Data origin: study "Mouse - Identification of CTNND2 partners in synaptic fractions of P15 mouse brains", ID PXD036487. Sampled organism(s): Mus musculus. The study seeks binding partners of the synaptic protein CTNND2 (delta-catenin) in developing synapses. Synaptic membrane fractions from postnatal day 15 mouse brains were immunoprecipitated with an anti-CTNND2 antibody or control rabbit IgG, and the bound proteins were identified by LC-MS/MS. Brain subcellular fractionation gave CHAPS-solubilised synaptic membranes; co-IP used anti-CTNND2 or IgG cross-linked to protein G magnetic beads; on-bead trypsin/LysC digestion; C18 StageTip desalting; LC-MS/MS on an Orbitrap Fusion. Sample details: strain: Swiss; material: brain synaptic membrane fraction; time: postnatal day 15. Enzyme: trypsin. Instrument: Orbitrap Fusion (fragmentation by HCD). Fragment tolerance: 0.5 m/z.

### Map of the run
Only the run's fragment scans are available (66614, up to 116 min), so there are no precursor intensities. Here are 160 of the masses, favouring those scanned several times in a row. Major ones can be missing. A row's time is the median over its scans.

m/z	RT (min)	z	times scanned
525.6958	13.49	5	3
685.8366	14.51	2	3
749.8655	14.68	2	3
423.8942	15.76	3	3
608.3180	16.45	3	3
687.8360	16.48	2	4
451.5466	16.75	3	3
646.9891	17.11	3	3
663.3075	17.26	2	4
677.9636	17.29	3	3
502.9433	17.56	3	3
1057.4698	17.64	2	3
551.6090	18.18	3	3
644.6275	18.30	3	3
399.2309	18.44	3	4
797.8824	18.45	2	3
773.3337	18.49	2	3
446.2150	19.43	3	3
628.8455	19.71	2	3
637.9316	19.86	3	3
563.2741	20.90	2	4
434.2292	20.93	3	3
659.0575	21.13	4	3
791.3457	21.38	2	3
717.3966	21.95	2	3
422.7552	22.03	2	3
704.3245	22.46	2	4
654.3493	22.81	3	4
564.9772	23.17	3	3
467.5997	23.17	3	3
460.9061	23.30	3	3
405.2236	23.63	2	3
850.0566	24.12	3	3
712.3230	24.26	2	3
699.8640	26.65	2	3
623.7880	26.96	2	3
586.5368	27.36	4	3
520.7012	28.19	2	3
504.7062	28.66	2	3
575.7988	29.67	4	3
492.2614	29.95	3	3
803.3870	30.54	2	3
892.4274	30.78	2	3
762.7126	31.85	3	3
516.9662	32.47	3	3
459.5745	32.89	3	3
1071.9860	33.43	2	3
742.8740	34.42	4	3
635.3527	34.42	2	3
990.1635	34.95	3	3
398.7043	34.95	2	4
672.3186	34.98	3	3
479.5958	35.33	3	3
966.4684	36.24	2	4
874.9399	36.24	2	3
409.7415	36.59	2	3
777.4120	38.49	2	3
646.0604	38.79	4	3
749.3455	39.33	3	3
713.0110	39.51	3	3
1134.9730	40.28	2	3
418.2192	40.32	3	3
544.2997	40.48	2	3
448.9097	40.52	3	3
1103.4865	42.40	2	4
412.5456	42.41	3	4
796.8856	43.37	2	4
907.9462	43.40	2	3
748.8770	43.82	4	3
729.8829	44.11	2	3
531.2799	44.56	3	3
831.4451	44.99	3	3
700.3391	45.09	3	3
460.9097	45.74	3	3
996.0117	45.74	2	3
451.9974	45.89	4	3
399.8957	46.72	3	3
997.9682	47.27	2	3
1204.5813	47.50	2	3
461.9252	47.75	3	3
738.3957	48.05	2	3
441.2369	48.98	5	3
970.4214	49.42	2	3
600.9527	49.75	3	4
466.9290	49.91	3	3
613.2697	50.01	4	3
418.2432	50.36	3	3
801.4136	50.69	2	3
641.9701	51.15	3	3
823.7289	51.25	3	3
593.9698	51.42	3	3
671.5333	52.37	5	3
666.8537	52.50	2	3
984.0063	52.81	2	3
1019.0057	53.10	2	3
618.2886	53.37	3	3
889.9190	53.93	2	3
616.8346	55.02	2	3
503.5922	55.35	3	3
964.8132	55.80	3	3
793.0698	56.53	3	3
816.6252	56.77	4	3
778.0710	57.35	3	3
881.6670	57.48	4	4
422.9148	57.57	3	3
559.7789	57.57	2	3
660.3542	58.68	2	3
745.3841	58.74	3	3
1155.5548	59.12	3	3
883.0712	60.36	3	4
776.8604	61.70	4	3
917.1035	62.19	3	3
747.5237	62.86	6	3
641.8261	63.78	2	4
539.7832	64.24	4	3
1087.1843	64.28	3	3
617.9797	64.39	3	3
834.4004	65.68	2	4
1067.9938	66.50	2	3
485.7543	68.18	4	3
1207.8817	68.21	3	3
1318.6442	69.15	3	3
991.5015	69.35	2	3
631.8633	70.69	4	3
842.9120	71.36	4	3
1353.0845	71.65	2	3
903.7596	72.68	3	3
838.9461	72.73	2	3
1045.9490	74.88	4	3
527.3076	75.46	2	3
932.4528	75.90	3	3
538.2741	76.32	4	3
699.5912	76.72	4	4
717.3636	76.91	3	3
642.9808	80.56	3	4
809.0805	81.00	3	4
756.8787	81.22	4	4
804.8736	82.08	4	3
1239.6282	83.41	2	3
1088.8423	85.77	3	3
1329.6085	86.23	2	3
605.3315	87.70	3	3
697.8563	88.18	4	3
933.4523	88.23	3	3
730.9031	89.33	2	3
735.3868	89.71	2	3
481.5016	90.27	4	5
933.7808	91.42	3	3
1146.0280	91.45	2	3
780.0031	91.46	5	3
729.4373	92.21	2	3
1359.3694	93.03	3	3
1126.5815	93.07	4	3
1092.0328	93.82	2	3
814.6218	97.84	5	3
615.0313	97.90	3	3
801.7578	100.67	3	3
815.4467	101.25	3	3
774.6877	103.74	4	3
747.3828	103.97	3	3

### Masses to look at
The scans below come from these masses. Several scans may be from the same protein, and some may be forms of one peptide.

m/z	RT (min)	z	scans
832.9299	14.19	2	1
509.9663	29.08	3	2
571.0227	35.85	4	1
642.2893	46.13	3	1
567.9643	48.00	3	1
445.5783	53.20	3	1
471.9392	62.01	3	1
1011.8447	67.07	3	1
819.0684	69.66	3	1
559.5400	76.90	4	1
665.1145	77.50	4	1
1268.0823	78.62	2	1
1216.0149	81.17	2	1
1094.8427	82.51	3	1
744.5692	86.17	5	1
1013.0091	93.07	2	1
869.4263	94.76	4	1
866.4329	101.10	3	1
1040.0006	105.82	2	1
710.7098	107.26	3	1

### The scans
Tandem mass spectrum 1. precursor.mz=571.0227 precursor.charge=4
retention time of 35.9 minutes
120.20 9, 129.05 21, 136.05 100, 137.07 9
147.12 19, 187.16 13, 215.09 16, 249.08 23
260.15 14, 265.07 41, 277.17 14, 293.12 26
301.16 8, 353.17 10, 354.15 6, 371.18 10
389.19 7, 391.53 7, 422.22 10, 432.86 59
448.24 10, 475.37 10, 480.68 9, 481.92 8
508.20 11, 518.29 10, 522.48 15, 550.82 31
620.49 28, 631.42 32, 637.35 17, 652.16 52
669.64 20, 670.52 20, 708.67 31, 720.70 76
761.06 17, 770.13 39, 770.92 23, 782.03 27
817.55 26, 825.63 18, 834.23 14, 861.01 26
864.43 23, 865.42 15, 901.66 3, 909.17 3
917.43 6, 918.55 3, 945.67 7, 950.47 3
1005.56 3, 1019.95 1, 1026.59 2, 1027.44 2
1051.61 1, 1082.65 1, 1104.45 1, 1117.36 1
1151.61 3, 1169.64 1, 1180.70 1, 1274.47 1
Sequence: FGNELSADDYSHKEAVANSVK
Match confidence: 99%
Other candidates: none found
Source protein: 1-phosphatidylinositol 4,5-bisphosphate phosphodiesterase (Plcb4, Q91UZ1)
Peaks accounted for: y1 (147.12) | y5 (518.29) | y9 (945.67) | y10 (1082.65) | y11 (1169.64) | y14^2 (782.03) | y16^2 (861.01) | y17^2 (917.43) | b4 (448.24) | b8 (834.23) | b9^2 (475.37) | y1-18 (129.05) | y7-18 (670.52) | y11-18 (1151.61) | b2-18 (187.16) | b3-18 (301.16) | y8 or y15^2 (817.55) | imm. F (120.20) | imm. Y (136.05)

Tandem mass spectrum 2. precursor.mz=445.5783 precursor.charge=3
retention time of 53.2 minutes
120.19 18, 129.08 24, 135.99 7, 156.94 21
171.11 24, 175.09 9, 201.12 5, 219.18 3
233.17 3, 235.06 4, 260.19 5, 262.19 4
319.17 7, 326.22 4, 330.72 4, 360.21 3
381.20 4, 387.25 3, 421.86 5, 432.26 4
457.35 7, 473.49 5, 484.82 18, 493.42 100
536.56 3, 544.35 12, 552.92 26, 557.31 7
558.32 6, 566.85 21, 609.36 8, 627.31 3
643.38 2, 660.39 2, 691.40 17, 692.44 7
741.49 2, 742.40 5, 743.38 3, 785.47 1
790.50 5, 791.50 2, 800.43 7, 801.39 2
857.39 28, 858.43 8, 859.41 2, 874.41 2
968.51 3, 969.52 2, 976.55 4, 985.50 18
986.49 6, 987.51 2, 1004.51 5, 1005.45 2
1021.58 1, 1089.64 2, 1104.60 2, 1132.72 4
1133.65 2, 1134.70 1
Sequence: KGGFNRPLDFIA
Match confidence: 70%
Other candidates: none found
Source protein: U4/U6.U5 small nuclear ribonucleoprotein 27 kDa protein (Snrnp27, Q8K194), if the peptide is right
Peaks accounted for: y8^2 (473.49) | b6 (660.39) | b6^2 (330.72) | b9 (985.50) | b9^2 (493.42) | b10 (1132.72) | b9-17 (968.51) | imm. F (120.19) | b9-17+i (969.52) | b9+i (986.49) | b10+i (1133.65)

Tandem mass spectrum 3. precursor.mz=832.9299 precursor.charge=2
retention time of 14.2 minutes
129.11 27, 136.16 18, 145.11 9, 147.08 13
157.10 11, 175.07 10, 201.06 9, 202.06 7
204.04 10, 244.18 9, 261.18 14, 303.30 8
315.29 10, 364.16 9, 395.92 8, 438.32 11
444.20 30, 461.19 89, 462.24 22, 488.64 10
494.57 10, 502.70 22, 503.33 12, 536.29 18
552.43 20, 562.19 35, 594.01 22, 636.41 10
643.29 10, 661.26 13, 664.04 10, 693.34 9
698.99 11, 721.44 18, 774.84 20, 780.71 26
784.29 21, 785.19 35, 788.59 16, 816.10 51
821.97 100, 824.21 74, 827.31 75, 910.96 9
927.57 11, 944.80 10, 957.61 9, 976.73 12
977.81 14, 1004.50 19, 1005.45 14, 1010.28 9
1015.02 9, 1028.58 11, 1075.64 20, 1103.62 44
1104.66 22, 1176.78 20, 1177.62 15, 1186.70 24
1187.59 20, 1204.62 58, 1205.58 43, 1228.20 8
Sequence: RELHGQSPVVTPCNK
Match confidence: 99%
Other candidates: none found
Source protein: Cleavage and polyadenylation specificity factor subunit 6 (Cpsf6, Q6NVF9)
Peaks accounted for: y1 (147.08) | y2 (261.18) | y3 (364.16) | y4 (461.19) | y5 (562.19) | y6 (661.26) | b4 (536.29) | b6 (721.44) | b9 (1004.50) | b10 (1103.62) | b10^2 (552.43) | b11 (1204.62) | y6-18 (643.29) | b7-18^2 (395.92) | b11-18 (1186.70) | a6 (693.34) | a1 or y1-18 (129.11) | y4-17 or b8-18^2 (444.20) | p-18^2 (824.21) | y4+i (462.24) | b9+i (1005.45) | b10+i (1104.66) | b11+i (1205.58)

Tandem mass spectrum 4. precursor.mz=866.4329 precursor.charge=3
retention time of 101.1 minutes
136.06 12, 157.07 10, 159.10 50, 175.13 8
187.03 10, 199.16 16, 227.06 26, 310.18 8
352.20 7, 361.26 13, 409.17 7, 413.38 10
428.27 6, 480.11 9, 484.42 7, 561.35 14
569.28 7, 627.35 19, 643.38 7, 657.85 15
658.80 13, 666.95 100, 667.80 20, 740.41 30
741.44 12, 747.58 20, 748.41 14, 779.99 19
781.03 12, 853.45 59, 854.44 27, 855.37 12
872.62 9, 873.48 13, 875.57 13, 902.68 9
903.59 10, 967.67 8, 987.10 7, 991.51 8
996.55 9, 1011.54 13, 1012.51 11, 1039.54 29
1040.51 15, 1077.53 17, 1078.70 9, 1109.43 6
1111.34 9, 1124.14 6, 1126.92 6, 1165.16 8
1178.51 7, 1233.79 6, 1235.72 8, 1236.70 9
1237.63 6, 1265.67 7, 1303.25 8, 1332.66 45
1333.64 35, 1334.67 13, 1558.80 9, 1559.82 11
Sequence: DVHGAFLLWPEPGTSDQWSLSVR
Match confidence: 99%
Other candidates: none found
Source protein: SH2 domain-containing protein 5 (Sh2d5, Q8JZW5)
Peaks accounted for: y1 (175.13) | y3 (361.26) | y5 (561.35) | y6 (747.58) | y7 (875.57) | y9 (1077.53) | y10 (1178.51) | y11 (1235.72) | y12 (1332.66) | y12^2 (666.95) | y14 (1558.80) | y14^2 (779.99) | b3 (352.20) | b4 (409.17) | b5 (480.11) | b6 (627.35) | b7 (740.41) | b8 (853.45) | b9 (1039.54) | b10^2 (569.28) | b11 (1265.67) | y1-18 (157.07) | y12-18^2 (657.85) | a9 (1011.54) | imm. W (159.10) | b7+i (741.44) | b8+i (854.44) | b9+i (1040.51) | y9+i (1078.70) | y12+i (1333.64) | y14+i (1559.82)

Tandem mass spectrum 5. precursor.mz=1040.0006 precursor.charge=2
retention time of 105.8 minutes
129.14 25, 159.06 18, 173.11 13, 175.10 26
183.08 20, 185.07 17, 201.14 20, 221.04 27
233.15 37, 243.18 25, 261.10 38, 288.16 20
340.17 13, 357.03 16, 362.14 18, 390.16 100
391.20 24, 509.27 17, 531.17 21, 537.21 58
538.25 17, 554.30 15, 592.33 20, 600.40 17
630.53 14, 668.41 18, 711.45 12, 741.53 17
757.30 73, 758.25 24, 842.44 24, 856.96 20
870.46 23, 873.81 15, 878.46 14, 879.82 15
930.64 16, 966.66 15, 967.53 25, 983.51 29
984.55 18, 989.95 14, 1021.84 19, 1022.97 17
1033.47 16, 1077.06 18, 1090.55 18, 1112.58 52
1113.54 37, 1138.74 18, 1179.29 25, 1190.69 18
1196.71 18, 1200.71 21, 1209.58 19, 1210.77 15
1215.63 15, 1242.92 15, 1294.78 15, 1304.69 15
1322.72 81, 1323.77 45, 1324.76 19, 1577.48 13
Sequence: unassigned

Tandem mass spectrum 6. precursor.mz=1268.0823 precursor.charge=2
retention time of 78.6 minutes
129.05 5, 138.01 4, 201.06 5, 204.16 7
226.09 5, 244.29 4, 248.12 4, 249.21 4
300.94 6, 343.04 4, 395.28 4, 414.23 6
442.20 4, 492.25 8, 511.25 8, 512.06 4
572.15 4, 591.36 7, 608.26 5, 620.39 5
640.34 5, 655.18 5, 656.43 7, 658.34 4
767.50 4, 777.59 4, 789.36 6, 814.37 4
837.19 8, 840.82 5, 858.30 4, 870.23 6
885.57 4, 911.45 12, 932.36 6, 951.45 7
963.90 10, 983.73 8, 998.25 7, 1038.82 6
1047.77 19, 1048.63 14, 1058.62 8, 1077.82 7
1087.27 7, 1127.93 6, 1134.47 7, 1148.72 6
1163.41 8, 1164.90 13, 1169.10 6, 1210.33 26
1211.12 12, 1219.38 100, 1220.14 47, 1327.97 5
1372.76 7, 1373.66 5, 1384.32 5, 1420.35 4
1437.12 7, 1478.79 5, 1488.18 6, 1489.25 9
Sequence: LGGDVS[Phospho]PTQIDVSQFGSFKEDTK
Match confidence: 95%
Other candidates: none found
Source protein: Microtubule-associated protein 1B (Map1b, P14873)
Peaks accounted for: y2 (248.12) | y4 (492.25) | y5 (620.39) | y6 (767.50) | y8 (911.45) | y9 (1058.62) | y12 (1372.76) | y17^2 (963.90) | y18^2 (1047.77) | b4 (343.04) | b5 (442.20) | b11 (1163.41) | y1-18 (129.05) | b6-98 (511.25) | b6-18 (591.36) | b7-98 (608.26) | b8-18 (789.36) | b12-98 (1164.90) | a5 (414.23) | b9-98 or y7-17 (837.19) | p-98^2 (1219.38) | y12+i (1373.66)

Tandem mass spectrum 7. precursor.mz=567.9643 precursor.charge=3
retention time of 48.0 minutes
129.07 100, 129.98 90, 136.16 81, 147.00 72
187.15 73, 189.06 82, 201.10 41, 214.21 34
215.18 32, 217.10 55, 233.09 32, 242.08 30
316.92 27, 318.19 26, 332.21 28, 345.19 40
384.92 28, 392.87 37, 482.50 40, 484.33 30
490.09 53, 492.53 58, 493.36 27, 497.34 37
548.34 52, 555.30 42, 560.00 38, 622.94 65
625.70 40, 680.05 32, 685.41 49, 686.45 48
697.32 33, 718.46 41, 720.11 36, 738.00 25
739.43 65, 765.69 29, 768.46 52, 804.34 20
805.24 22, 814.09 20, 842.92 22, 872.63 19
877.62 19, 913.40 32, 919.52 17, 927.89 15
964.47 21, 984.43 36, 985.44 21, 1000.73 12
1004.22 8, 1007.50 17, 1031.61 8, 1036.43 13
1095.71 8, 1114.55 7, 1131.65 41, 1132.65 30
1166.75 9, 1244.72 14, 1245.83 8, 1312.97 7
Sequence: SEQILFAEVHSSNIK
Match confidence: 99%
Other candidates: none found
Source protein: Ubiquitin carboxyl-terminal hydrolase 32 (Usp32, F8VPZ3)
Peaks accounted for: y1 (147.00) | y5 (548.34) | y6 (685.41) | y7^2 (392.87) | y8 (913.40) | y9 (984.43) | y10 (1131.65) | y11 (1244.72) | y11^2 (622.94) | b2 (217.10) | b3 (345.19) | b6 (718.46) | y1-18 (129.07) | y10-17 (1114.55) | a2 (189.06) | y9+i (985.44) | y10+i (1132.65) | y11+i (1245.83)

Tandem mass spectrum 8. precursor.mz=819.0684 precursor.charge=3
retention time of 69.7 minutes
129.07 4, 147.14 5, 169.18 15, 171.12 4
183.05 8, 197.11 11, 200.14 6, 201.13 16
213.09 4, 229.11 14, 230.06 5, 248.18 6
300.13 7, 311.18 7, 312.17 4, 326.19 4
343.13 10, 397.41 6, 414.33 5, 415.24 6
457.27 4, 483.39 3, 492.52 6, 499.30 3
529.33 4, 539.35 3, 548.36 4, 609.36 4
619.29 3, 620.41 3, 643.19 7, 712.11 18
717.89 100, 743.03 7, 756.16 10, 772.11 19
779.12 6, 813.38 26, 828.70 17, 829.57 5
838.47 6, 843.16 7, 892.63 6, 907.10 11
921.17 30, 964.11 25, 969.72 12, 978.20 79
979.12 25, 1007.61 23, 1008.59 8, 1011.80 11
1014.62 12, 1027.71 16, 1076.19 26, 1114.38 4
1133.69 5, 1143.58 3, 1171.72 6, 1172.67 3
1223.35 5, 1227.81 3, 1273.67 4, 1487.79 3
Relative to scan 6, the neutral mass is about 79.97 Da lighter. Recurring here: scan 6's b4, y2 and y17^2. Shifted by that mass, divided by the ion's charge: scan 6's y18^2 to 1007.61.
Sequence: LGGDVSPTQIDVSQFGSFKEDTK
Match confidence: 99%
Other candidates: none found
Source protein: Microtubule-associated protein 1B (Map1b, P14873)
Peaks accounted for: y1 (147.14) | y2 (248.18) | y11 (1273.67) | y13 (1487.79) | y17^2 (964.11) | y17^3 (643.19) | y18^2 (1007.61) | y22^2 (1171.72) | b2 (171.12) | b4 (343.13) | b6 (529.33) | y1-18 (129.07) | b9-17 (838.47) | a3 (200.14) | p-18^3 (813.38)

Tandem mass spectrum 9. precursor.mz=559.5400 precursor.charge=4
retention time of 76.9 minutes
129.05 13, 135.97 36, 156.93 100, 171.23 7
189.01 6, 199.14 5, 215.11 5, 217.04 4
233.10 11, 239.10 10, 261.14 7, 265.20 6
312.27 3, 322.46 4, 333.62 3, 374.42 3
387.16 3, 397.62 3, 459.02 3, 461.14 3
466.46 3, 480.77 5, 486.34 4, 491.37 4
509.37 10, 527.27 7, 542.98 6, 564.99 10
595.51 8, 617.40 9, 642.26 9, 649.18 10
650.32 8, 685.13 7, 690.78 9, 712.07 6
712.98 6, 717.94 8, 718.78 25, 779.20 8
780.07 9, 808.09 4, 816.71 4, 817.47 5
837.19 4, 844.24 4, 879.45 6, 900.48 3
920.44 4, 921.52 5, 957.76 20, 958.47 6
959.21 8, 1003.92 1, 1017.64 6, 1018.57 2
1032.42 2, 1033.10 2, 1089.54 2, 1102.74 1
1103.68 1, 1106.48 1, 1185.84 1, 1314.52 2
Sequence: unassigned

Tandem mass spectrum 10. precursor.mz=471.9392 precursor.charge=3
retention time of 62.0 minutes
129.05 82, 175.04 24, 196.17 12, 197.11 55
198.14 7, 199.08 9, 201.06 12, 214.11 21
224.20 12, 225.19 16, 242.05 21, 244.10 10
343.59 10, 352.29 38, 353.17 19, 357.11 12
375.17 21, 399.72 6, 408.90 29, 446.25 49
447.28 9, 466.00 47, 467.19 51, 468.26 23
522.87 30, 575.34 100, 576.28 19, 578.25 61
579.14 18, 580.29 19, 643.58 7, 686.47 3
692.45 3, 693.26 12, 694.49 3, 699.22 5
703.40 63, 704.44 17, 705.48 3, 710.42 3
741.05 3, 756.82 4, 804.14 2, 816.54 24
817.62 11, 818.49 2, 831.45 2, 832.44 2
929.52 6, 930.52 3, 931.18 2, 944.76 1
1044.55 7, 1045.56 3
Sequence: QLQDILKEASLR
Match confidence: 99%
Other candidates: none found
Source protein: Protein rogdi homolog (Rogdi, Q3TDK6)
Peaks accounted for: y1 (175.04) | y3 (375.17) | y4 (446.25) | y5 (575.34) | y6 (703.40) | y6^2 (352.29) | y7 (816.54) | y7^2 (408.90) | y8 (929.52) | y9 (1044.55) | y9^2 (522.87) | y11^2 (643.58) | b2 (242.05) | y3-18 (357.11) | y7-18^2 (399.72) | b2-17 (225.19) | b4-18 (467.19) | b5-18 (580.29) | a2 (214.11) | p-18^3 (466.00) | y4+i (447.28) | y5+i (576.28) | y6+i (704.44) | y7+i (817.62) | y8+i (930.52) | y9+i (1045.56)

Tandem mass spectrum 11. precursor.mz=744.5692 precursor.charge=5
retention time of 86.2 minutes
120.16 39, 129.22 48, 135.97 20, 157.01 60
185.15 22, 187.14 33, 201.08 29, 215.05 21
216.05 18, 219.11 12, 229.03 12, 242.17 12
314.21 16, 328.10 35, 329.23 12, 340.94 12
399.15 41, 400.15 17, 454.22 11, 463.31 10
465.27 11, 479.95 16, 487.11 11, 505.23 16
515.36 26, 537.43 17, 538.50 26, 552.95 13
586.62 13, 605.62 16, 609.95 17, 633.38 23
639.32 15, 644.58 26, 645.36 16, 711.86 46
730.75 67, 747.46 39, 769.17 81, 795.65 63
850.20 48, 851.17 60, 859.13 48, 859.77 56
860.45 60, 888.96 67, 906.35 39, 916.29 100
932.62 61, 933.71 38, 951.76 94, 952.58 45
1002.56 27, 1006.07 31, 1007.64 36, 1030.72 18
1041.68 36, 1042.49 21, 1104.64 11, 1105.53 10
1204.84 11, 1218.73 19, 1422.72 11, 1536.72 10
Sequence: LSKPCCYIFPGGRGDSALFAVNGFNMLINGGSERK
Match confidence: 90%
Other candidates: none found
Source protein: Microtubule-associated protein 1B (Map1b, P14873)
Peaks accounted for: y6 (633.38) | y7 (747.46) | y8 (860.45) | y10 (1104.64) | y10^2 (552.95) | y11 (1218.73) | y11^2 (609.95) | y14 (1536.72) | y14^2 (769.17) | y26^3 (888.96) | b2 (201.08) | b7 (795.65) | b11^2 (605.62) | b26^3 (916.29) | y1-18 (129.22) | b13^2 or y13^2 (711.86) | y13 or b13 (1422.72) | imm. F (120.16) | imm. Y (135.97)

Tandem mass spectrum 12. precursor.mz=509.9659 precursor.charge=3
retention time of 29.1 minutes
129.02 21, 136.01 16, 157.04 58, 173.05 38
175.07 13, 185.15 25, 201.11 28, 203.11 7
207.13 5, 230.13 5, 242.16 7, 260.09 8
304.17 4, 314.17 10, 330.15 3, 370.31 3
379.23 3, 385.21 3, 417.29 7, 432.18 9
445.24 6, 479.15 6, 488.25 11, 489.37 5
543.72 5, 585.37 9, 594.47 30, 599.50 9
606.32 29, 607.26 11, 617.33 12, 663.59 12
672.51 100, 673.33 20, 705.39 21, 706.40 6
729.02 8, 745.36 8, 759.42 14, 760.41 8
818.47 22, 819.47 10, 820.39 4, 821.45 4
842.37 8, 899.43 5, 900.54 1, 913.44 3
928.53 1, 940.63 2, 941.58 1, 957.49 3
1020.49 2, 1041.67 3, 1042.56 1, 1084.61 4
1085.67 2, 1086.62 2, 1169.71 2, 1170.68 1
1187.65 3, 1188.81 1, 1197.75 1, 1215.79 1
Sequence: ALGVTEDRLKGQLK
Match confidence: 99%
Other candidates: none found
Source protein: Mitochondrial proton/calcium exchanger protein (Letm1, Q9Z2I0)
Peaks accounted for: y2 (260.09) | y4 (445.24) | y8 (957.49) | y8^2 (479.15) | y9^2 (543.72) | y10 (1187.65) | y10^2 (594.47) | y12^2 (672.51) | y13^2 (729.02) | b2 (185.15) | y1-18 (129.02) | y3-18 (370.31) | y10-18^2 (585.37) | y12-18^2 (663.59) | a2 (157.04) | y10+i (1188.81)

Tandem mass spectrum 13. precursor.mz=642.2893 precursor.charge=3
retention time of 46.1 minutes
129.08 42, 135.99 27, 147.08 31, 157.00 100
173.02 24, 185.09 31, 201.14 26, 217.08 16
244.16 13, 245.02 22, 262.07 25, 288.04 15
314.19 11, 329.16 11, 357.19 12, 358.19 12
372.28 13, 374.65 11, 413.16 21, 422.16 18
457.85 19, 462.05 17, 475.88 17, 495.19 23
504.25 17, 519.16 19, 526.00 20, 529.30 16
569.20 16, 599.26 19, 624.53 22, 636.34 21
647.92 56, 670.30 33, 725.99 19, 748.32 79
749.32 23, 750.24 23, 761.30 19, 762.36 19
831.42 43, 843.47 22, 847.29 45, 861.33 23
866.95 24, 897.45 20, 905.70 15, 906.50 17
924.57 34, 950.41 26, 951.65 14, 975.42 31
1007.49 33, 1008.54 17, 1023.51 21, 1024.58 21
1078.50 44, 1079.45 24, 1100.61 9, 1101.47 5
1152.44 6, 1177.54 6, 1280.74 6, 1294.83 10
Sequence: none found

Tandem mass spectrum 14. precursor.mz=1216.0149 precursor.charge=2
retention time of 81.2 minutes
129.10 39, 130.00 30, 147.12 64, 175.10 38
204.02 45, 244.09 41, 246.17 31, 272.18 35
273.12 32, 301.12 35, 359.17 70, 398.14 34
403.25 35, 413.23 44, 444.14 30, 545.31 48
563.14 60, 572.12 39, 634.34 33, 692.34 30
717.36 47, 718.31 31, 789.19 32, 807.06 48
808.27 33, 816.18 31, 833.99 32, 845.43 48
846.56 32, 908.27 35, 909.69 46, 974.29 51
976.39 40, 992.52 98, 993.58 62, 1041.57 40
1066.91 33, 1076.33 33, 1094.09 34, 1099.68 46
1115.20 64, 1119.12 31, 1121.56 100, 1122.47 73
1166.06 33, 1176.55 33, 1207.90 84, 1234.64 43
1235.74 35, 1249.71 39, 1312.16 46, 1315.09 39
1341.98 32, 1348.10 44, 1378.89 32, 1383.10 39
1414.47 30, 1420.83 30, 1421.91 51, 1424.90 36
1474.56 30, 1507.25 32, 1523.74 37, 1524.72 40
Sequence: GGGEDFEDTCGELEFQNDEIVK
Match confidence: 99%
Other candidates: none found
Source protein: a variant or close relative of Sodium/calcium exchanger 1 (Slc8a1, P70414)
Peaks accounted for: y1 (147.12) | y2 (246.17) | y3 (359.17) | y6 (717.36) | y7 (845.43) | y8 (992.52) | y9 (1121.56) | y10 (1234.64) | y12 (1420.83) | y13 (1523.74) | b4 (301.12) | b6 (563.14) | b7 (692.34) | b9 (908.27) | y1-18 (129.10) | b5-18 (398.14) | y7+i (846.56) | y8+i (993.58) | y9+i (1122.47) | y10+i (1235.74) | y13+i (1524.72)

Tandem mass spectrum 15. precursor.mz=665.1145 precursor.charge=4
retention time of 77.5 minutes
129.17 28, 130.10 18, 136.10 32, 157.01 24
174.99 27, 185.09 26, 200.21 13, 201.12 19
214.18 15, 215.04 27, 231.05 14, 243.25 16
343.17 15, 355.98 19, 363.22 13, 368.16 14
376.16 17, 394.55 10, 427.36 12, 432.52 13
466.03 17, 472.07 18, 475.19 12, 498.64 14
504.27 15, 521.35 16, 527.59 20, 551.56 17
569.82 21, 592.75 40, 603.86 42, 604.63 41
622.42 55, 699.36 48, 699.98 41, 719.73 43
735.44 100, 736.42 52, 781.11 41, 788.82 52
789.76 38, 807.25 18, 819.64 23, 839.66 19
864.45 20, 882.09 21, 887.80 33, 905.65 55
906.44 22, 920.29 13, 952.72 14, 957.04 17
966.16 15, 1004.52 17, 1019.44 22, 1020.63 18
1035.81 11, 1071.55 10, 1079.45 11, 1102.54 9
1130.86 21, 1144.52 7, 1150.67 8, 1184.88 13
Sequence: VASKDRGDLLEVNLQNGILFVNSR
Match confidence: 99%
Other candidates: none found
Source protein: Protocadherin alpha-4 (Pcdha4, O88689) (or a close relative)
Peaks accounted for: y1 (174.99) | y3 (376.16) | y4 (475.19) | y5 (622.42) | y6 (735.44) | y9 (1019.44) | y19^2 (1079.45) | y19^3 (719.73) | b9^2 (472.07) | b11^2 (592.75) | b13^2 (699.36) | b4-18 or y6^2 (368.16) | y8 or b17^2 (905.65) | y6+i (736.42) | y9+i (1020.63)

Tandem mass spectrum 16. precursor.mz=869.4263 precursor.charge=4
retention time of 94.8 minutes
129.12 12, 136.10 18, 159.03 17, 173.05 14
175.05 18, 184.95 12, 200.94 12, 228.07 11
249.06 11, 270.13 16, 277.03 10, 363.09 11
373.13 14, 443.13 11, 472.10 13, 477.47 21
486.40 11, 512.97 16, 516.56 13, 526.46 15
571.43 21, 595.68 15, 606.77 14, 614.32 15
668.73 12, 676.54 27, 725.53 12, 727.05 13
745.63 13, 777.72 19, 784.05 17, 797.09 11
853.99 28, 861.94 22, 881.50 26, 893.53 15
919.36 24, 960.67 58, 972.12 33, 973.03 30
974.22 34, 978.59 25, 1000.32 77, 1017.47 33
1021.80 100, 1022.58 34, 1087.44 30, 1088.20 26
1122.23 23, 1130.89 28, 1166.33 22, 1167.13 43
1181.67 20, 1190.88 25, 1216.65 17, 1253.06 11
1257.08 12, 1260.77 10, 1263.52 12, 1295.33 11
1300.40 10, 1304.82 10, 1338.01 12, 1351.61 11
Sequence: EHGYLGNLSAVASTEGTIEETLNEASRELPER at M+2
Match confidence: 55%
Other candidates: none found
Source protein: Reticulon-4 (Rtn4, Q99P72), if the peptide is right
Peaks accounted for: y1 (175.05) | y15^2 (893.53) | y17^2 (972.12) | y19^2 (1087.44) | y19^3 (725.53) | y24^2 (1295.33) | y25^2 (1351.61) | b9^2 (486.40) | b11^2 (571.43) | b12^2 (606.77) | b26^2 (1338.01) | y20-18^2 (1122.23) | b2-18 (249.06) | imm. Y (136.10)

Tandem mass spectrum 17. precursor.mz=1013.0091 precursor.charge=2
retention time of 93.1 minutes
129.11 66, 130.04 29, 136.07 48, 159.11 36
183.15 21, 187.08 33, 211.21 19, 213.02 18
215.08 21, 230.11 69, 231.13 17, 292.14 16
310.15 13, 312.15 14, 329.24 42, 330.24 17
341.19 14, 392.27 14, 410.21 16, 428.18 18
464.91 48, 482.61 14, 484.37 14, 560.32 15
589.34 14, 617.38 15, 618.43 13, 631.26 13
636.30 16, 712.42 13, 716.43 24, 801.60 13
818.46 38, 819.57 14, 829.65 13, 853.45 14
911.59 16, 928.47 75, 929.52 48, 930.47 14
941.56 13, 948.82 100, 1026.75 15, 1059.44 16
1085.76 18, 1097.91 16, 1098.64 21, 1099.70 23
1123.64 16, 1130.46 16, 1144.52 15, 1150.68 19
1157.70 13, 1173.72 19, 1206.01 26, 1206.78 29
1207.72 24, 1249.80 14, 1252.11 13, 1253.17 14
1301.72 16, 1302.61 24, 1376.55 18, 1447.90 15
Sequence: QSSLVQERPAQHSHQHR
Match confidence: 30%
Other candidates: none found
Source protein: Protein ITPRID1 (Itprid1, Q14B48), if the peptide is right
Peaks accounted for: y2 (312.15) | y6 (801.60) | y16^2 (948.82) | b8 (928.47) | b8^2 (464.91) | y4-17 (560.32) | b8-17 or y7-18 (911.59)

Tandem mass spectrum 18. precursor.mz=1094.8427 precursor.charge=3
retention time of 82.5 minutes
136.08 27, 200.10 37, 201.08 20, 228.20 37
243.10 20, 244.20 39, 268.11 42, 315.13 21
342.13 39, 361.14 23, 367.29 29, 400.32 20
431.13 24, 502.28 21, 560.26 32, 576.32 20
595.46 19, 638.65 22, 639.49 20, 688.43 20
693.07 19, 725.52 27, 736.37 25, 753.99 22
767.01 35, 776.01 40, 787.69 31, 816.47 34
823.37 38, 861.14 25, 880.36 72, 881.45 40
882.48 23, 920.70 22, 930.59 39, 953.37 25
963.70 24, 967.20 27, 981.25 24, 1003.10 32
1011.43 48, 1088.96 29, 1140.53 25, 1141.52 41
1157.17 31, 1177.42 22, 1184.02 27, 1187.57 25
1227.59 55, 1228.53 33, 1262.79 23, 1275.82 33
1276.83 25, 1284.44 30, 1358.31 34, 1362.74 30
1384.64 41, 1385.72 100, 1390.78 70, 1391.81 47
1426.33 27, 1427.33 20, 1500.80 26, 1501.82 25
Sequence: ATNPFVNRESAEFSVLEYSEMGSSFNGSPK at M+1
Match confidence: 90%
Other candidates: none found
Source protein: Reticulon-4 (Rtn4, Q99P72)
Peaks accounted for: y2 (244.20) | y5 (502.28) | y7 (736.37) | y8 (823.37) | y9 (880.36) | y10 (1011.43) | y11 (1140.53) | y12 (1227.59) | b11 (1187.57) | b14^2 (776.01) | b25^2 (1390.78) | b15-18^2 or y15^2 (816.47) | imm. Y (136.08) | y9+i (881.45) | y12+i (1228.53)

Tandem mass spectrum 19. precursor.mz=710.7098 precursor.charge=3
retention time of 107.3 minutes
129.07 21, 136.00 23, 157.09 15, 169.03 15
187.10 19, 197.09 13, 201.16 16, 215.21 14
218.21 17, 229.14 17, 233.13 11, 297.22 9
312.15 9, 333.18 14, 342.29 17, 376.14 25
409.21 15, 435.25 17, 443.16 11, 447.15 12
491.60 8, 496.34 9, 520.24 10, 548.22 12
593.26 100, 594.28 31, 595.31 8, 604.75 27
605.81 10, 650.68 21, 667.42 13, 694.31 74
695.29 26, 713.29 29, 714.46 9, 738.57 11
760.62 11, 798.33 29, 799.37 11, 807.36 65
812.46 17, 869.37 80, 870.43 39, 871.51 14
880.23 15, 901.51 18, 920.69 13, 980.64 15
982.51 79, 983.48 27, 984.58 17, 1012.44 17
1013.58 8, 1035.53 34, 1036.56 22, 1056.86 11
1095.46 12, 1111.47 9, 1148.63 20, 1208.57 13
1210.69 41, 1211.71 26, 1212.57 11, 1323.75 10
Sequence: KEVYFMAIIDILTPYDAK
Match confidence: 99%
Other candidates: none found
Source protein: Phosphatidylinositol 5-phosphate 4-kinase type-2 beta (Pip4k2b, Q80XI4)
Peaks accounted for: y2 (218.21) | y3 (333.18) | y4 (496.34) | y5 (593.26) | y5^2 (297.22) | y6 (694.31) | y7 (807.36) | y9 (1035.53) | y10 (1148.63) | b4 (520.24) | b6 (798.33) | b7 (869.37) | b7^2 (435.25) | b8 (982.51) | b9 (1095.46) | b9^2 (548.22) | b10 (1210.69) | b11 (1323.75) | y1-18 (129.07) | b13-18^2 (760.62) | imm. Y (136.00) | y5+i (594.28) | y6+i (695.29) | b6+i (799.37) | b7+i (870.43) | b8+i (983.48) | y9+i (1036.56) | b10+i (1211.71)

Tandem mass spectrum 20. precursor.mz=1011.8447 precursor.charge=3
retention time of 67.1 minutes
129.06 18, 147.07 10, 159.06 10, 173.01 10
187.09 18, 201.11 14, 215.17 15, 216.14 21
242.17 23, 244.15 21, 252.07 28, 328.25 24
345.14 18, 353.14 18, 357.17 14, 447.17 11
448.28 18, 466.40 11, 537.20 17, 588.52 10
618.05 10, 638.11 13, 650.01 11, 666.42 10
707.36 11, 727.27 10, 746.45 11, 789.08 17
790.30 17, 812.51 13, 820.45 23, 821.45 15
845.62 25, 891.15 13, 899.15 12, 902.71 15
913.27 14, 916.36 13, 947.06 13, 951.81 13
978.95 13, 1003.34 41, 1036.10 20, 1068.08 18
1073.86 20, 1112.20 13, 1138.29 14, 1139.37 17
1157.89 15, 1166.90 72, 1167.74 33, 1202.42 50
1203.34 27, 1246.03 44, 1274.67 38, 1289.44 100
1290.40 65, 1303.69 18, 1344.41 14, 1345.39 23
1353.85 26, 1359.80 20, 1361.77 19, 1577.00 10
Sequence: VDIQSSAGEEDVLLSKSPSSLSANVTSSPK at M+1
Match confidence: 90%
Other candidates: VDIQ[Deamidated]SSAGEEDVLLSKSPSSLSANVTSSPK (prob. 5%)
Source protein: Ubiquitin carboxyl-terminal hydrolase 32 (Usp32, F8VPZ3)
Peaks accounted for, assuming the first: y1 (147.07) | y2 (244.15) | y13 (1274.67) | y13^2 (638.11) | y14 (1361.77) | y16^2 (789.08) | y17^2 (845.62) | y19^2 (951.81) | y21^2 (1073.86) | y22^2 (1138.29) | y23^2 (1166.90) | y24^2 (1202.42) | y25^2 (1246.03) | y26^2 (1289.44) | b2 (215.17) | b3 (328.25) | y1-18 (129.06) | a2 (187.09)

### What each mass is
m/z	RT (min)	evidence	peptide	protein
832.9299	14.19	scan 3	RELHGQSPVVTPCNK	Cpsf6
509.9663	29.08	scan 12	ALGVTEDRLKGQLK	Letm1
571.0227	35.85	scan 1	FGNELSADDYSHKEAVANSVK	Plcb4
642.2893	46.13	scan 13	not assigned	-
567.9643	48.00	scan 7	SEQILFAEVHSSNIK	Usp32
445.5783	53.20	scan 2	KGGFNRPLDFIA (uncertain)	Snrnp27, if the peptide is right
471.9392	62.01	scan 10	QLQDILKEASLR	Rogdi
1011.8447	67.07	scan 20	VDIQSSAGEEDVLLSKSPSSLSANVTSSPK at M+1	Usp32
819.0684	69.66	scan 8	LGGDVSPTQIDVSQFGSFKEDTK	Map1b
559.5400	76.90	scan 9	not assigned	-
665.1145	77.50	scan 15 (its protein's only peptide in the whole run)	VASKDRGDLLEVNLQNGILFVNSR	Pcdha4 (or a close relative) (rests on one peptide)
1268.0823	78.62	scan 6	LGGDVS[Phospho]PTQIDVSQFGSFKEDTK	Map1b
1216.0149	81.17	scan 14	GGGEDFEDTCGELEFQNDEIVK	a variant or close relative of Slc8a1
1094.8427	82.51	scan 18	ATNPFVNRESAEFSVLEYSEMGSSFNGSPK at M+1	Rtn4
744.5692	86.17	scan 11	LSKPCCYIFPGGRGDSALFAVNGFNMLINGGSERK	Map1b
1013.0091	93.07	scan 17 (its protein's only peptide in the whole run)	QSSLVQERPAQHSHQHR (only a guess)	Itprid1, if the peptide is right (rests on one peptide)
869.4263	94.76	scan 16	EHGYLGNLSAVASTEGTIEETLNEASRELPER at M+2 (uncertain)	Rtn4, if the peptide is right
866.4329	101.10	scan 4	DVHGAFLLWPEPGTSDQWSLSVR	Sh2d5
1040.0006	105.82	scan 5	not assigned	-
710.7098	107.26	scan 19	KEVYFMAIIDILTPYDAK	Pip4k2b

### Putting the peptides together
- Scans 6, 8 and 11: 2 peptides of Microtubule-associated protein 1B (Map1b, P14873). These scans cover residues 257-291 and 1492-1514 of its 2464 residues.
- Scans 7 and 20: 2 peptides of Ubiquitin carboxyl-terminal hydrolase 32 (Usp32, F8VPZ3). These scans cover residues 961-975 and 1345-1374 of its 1604 residues.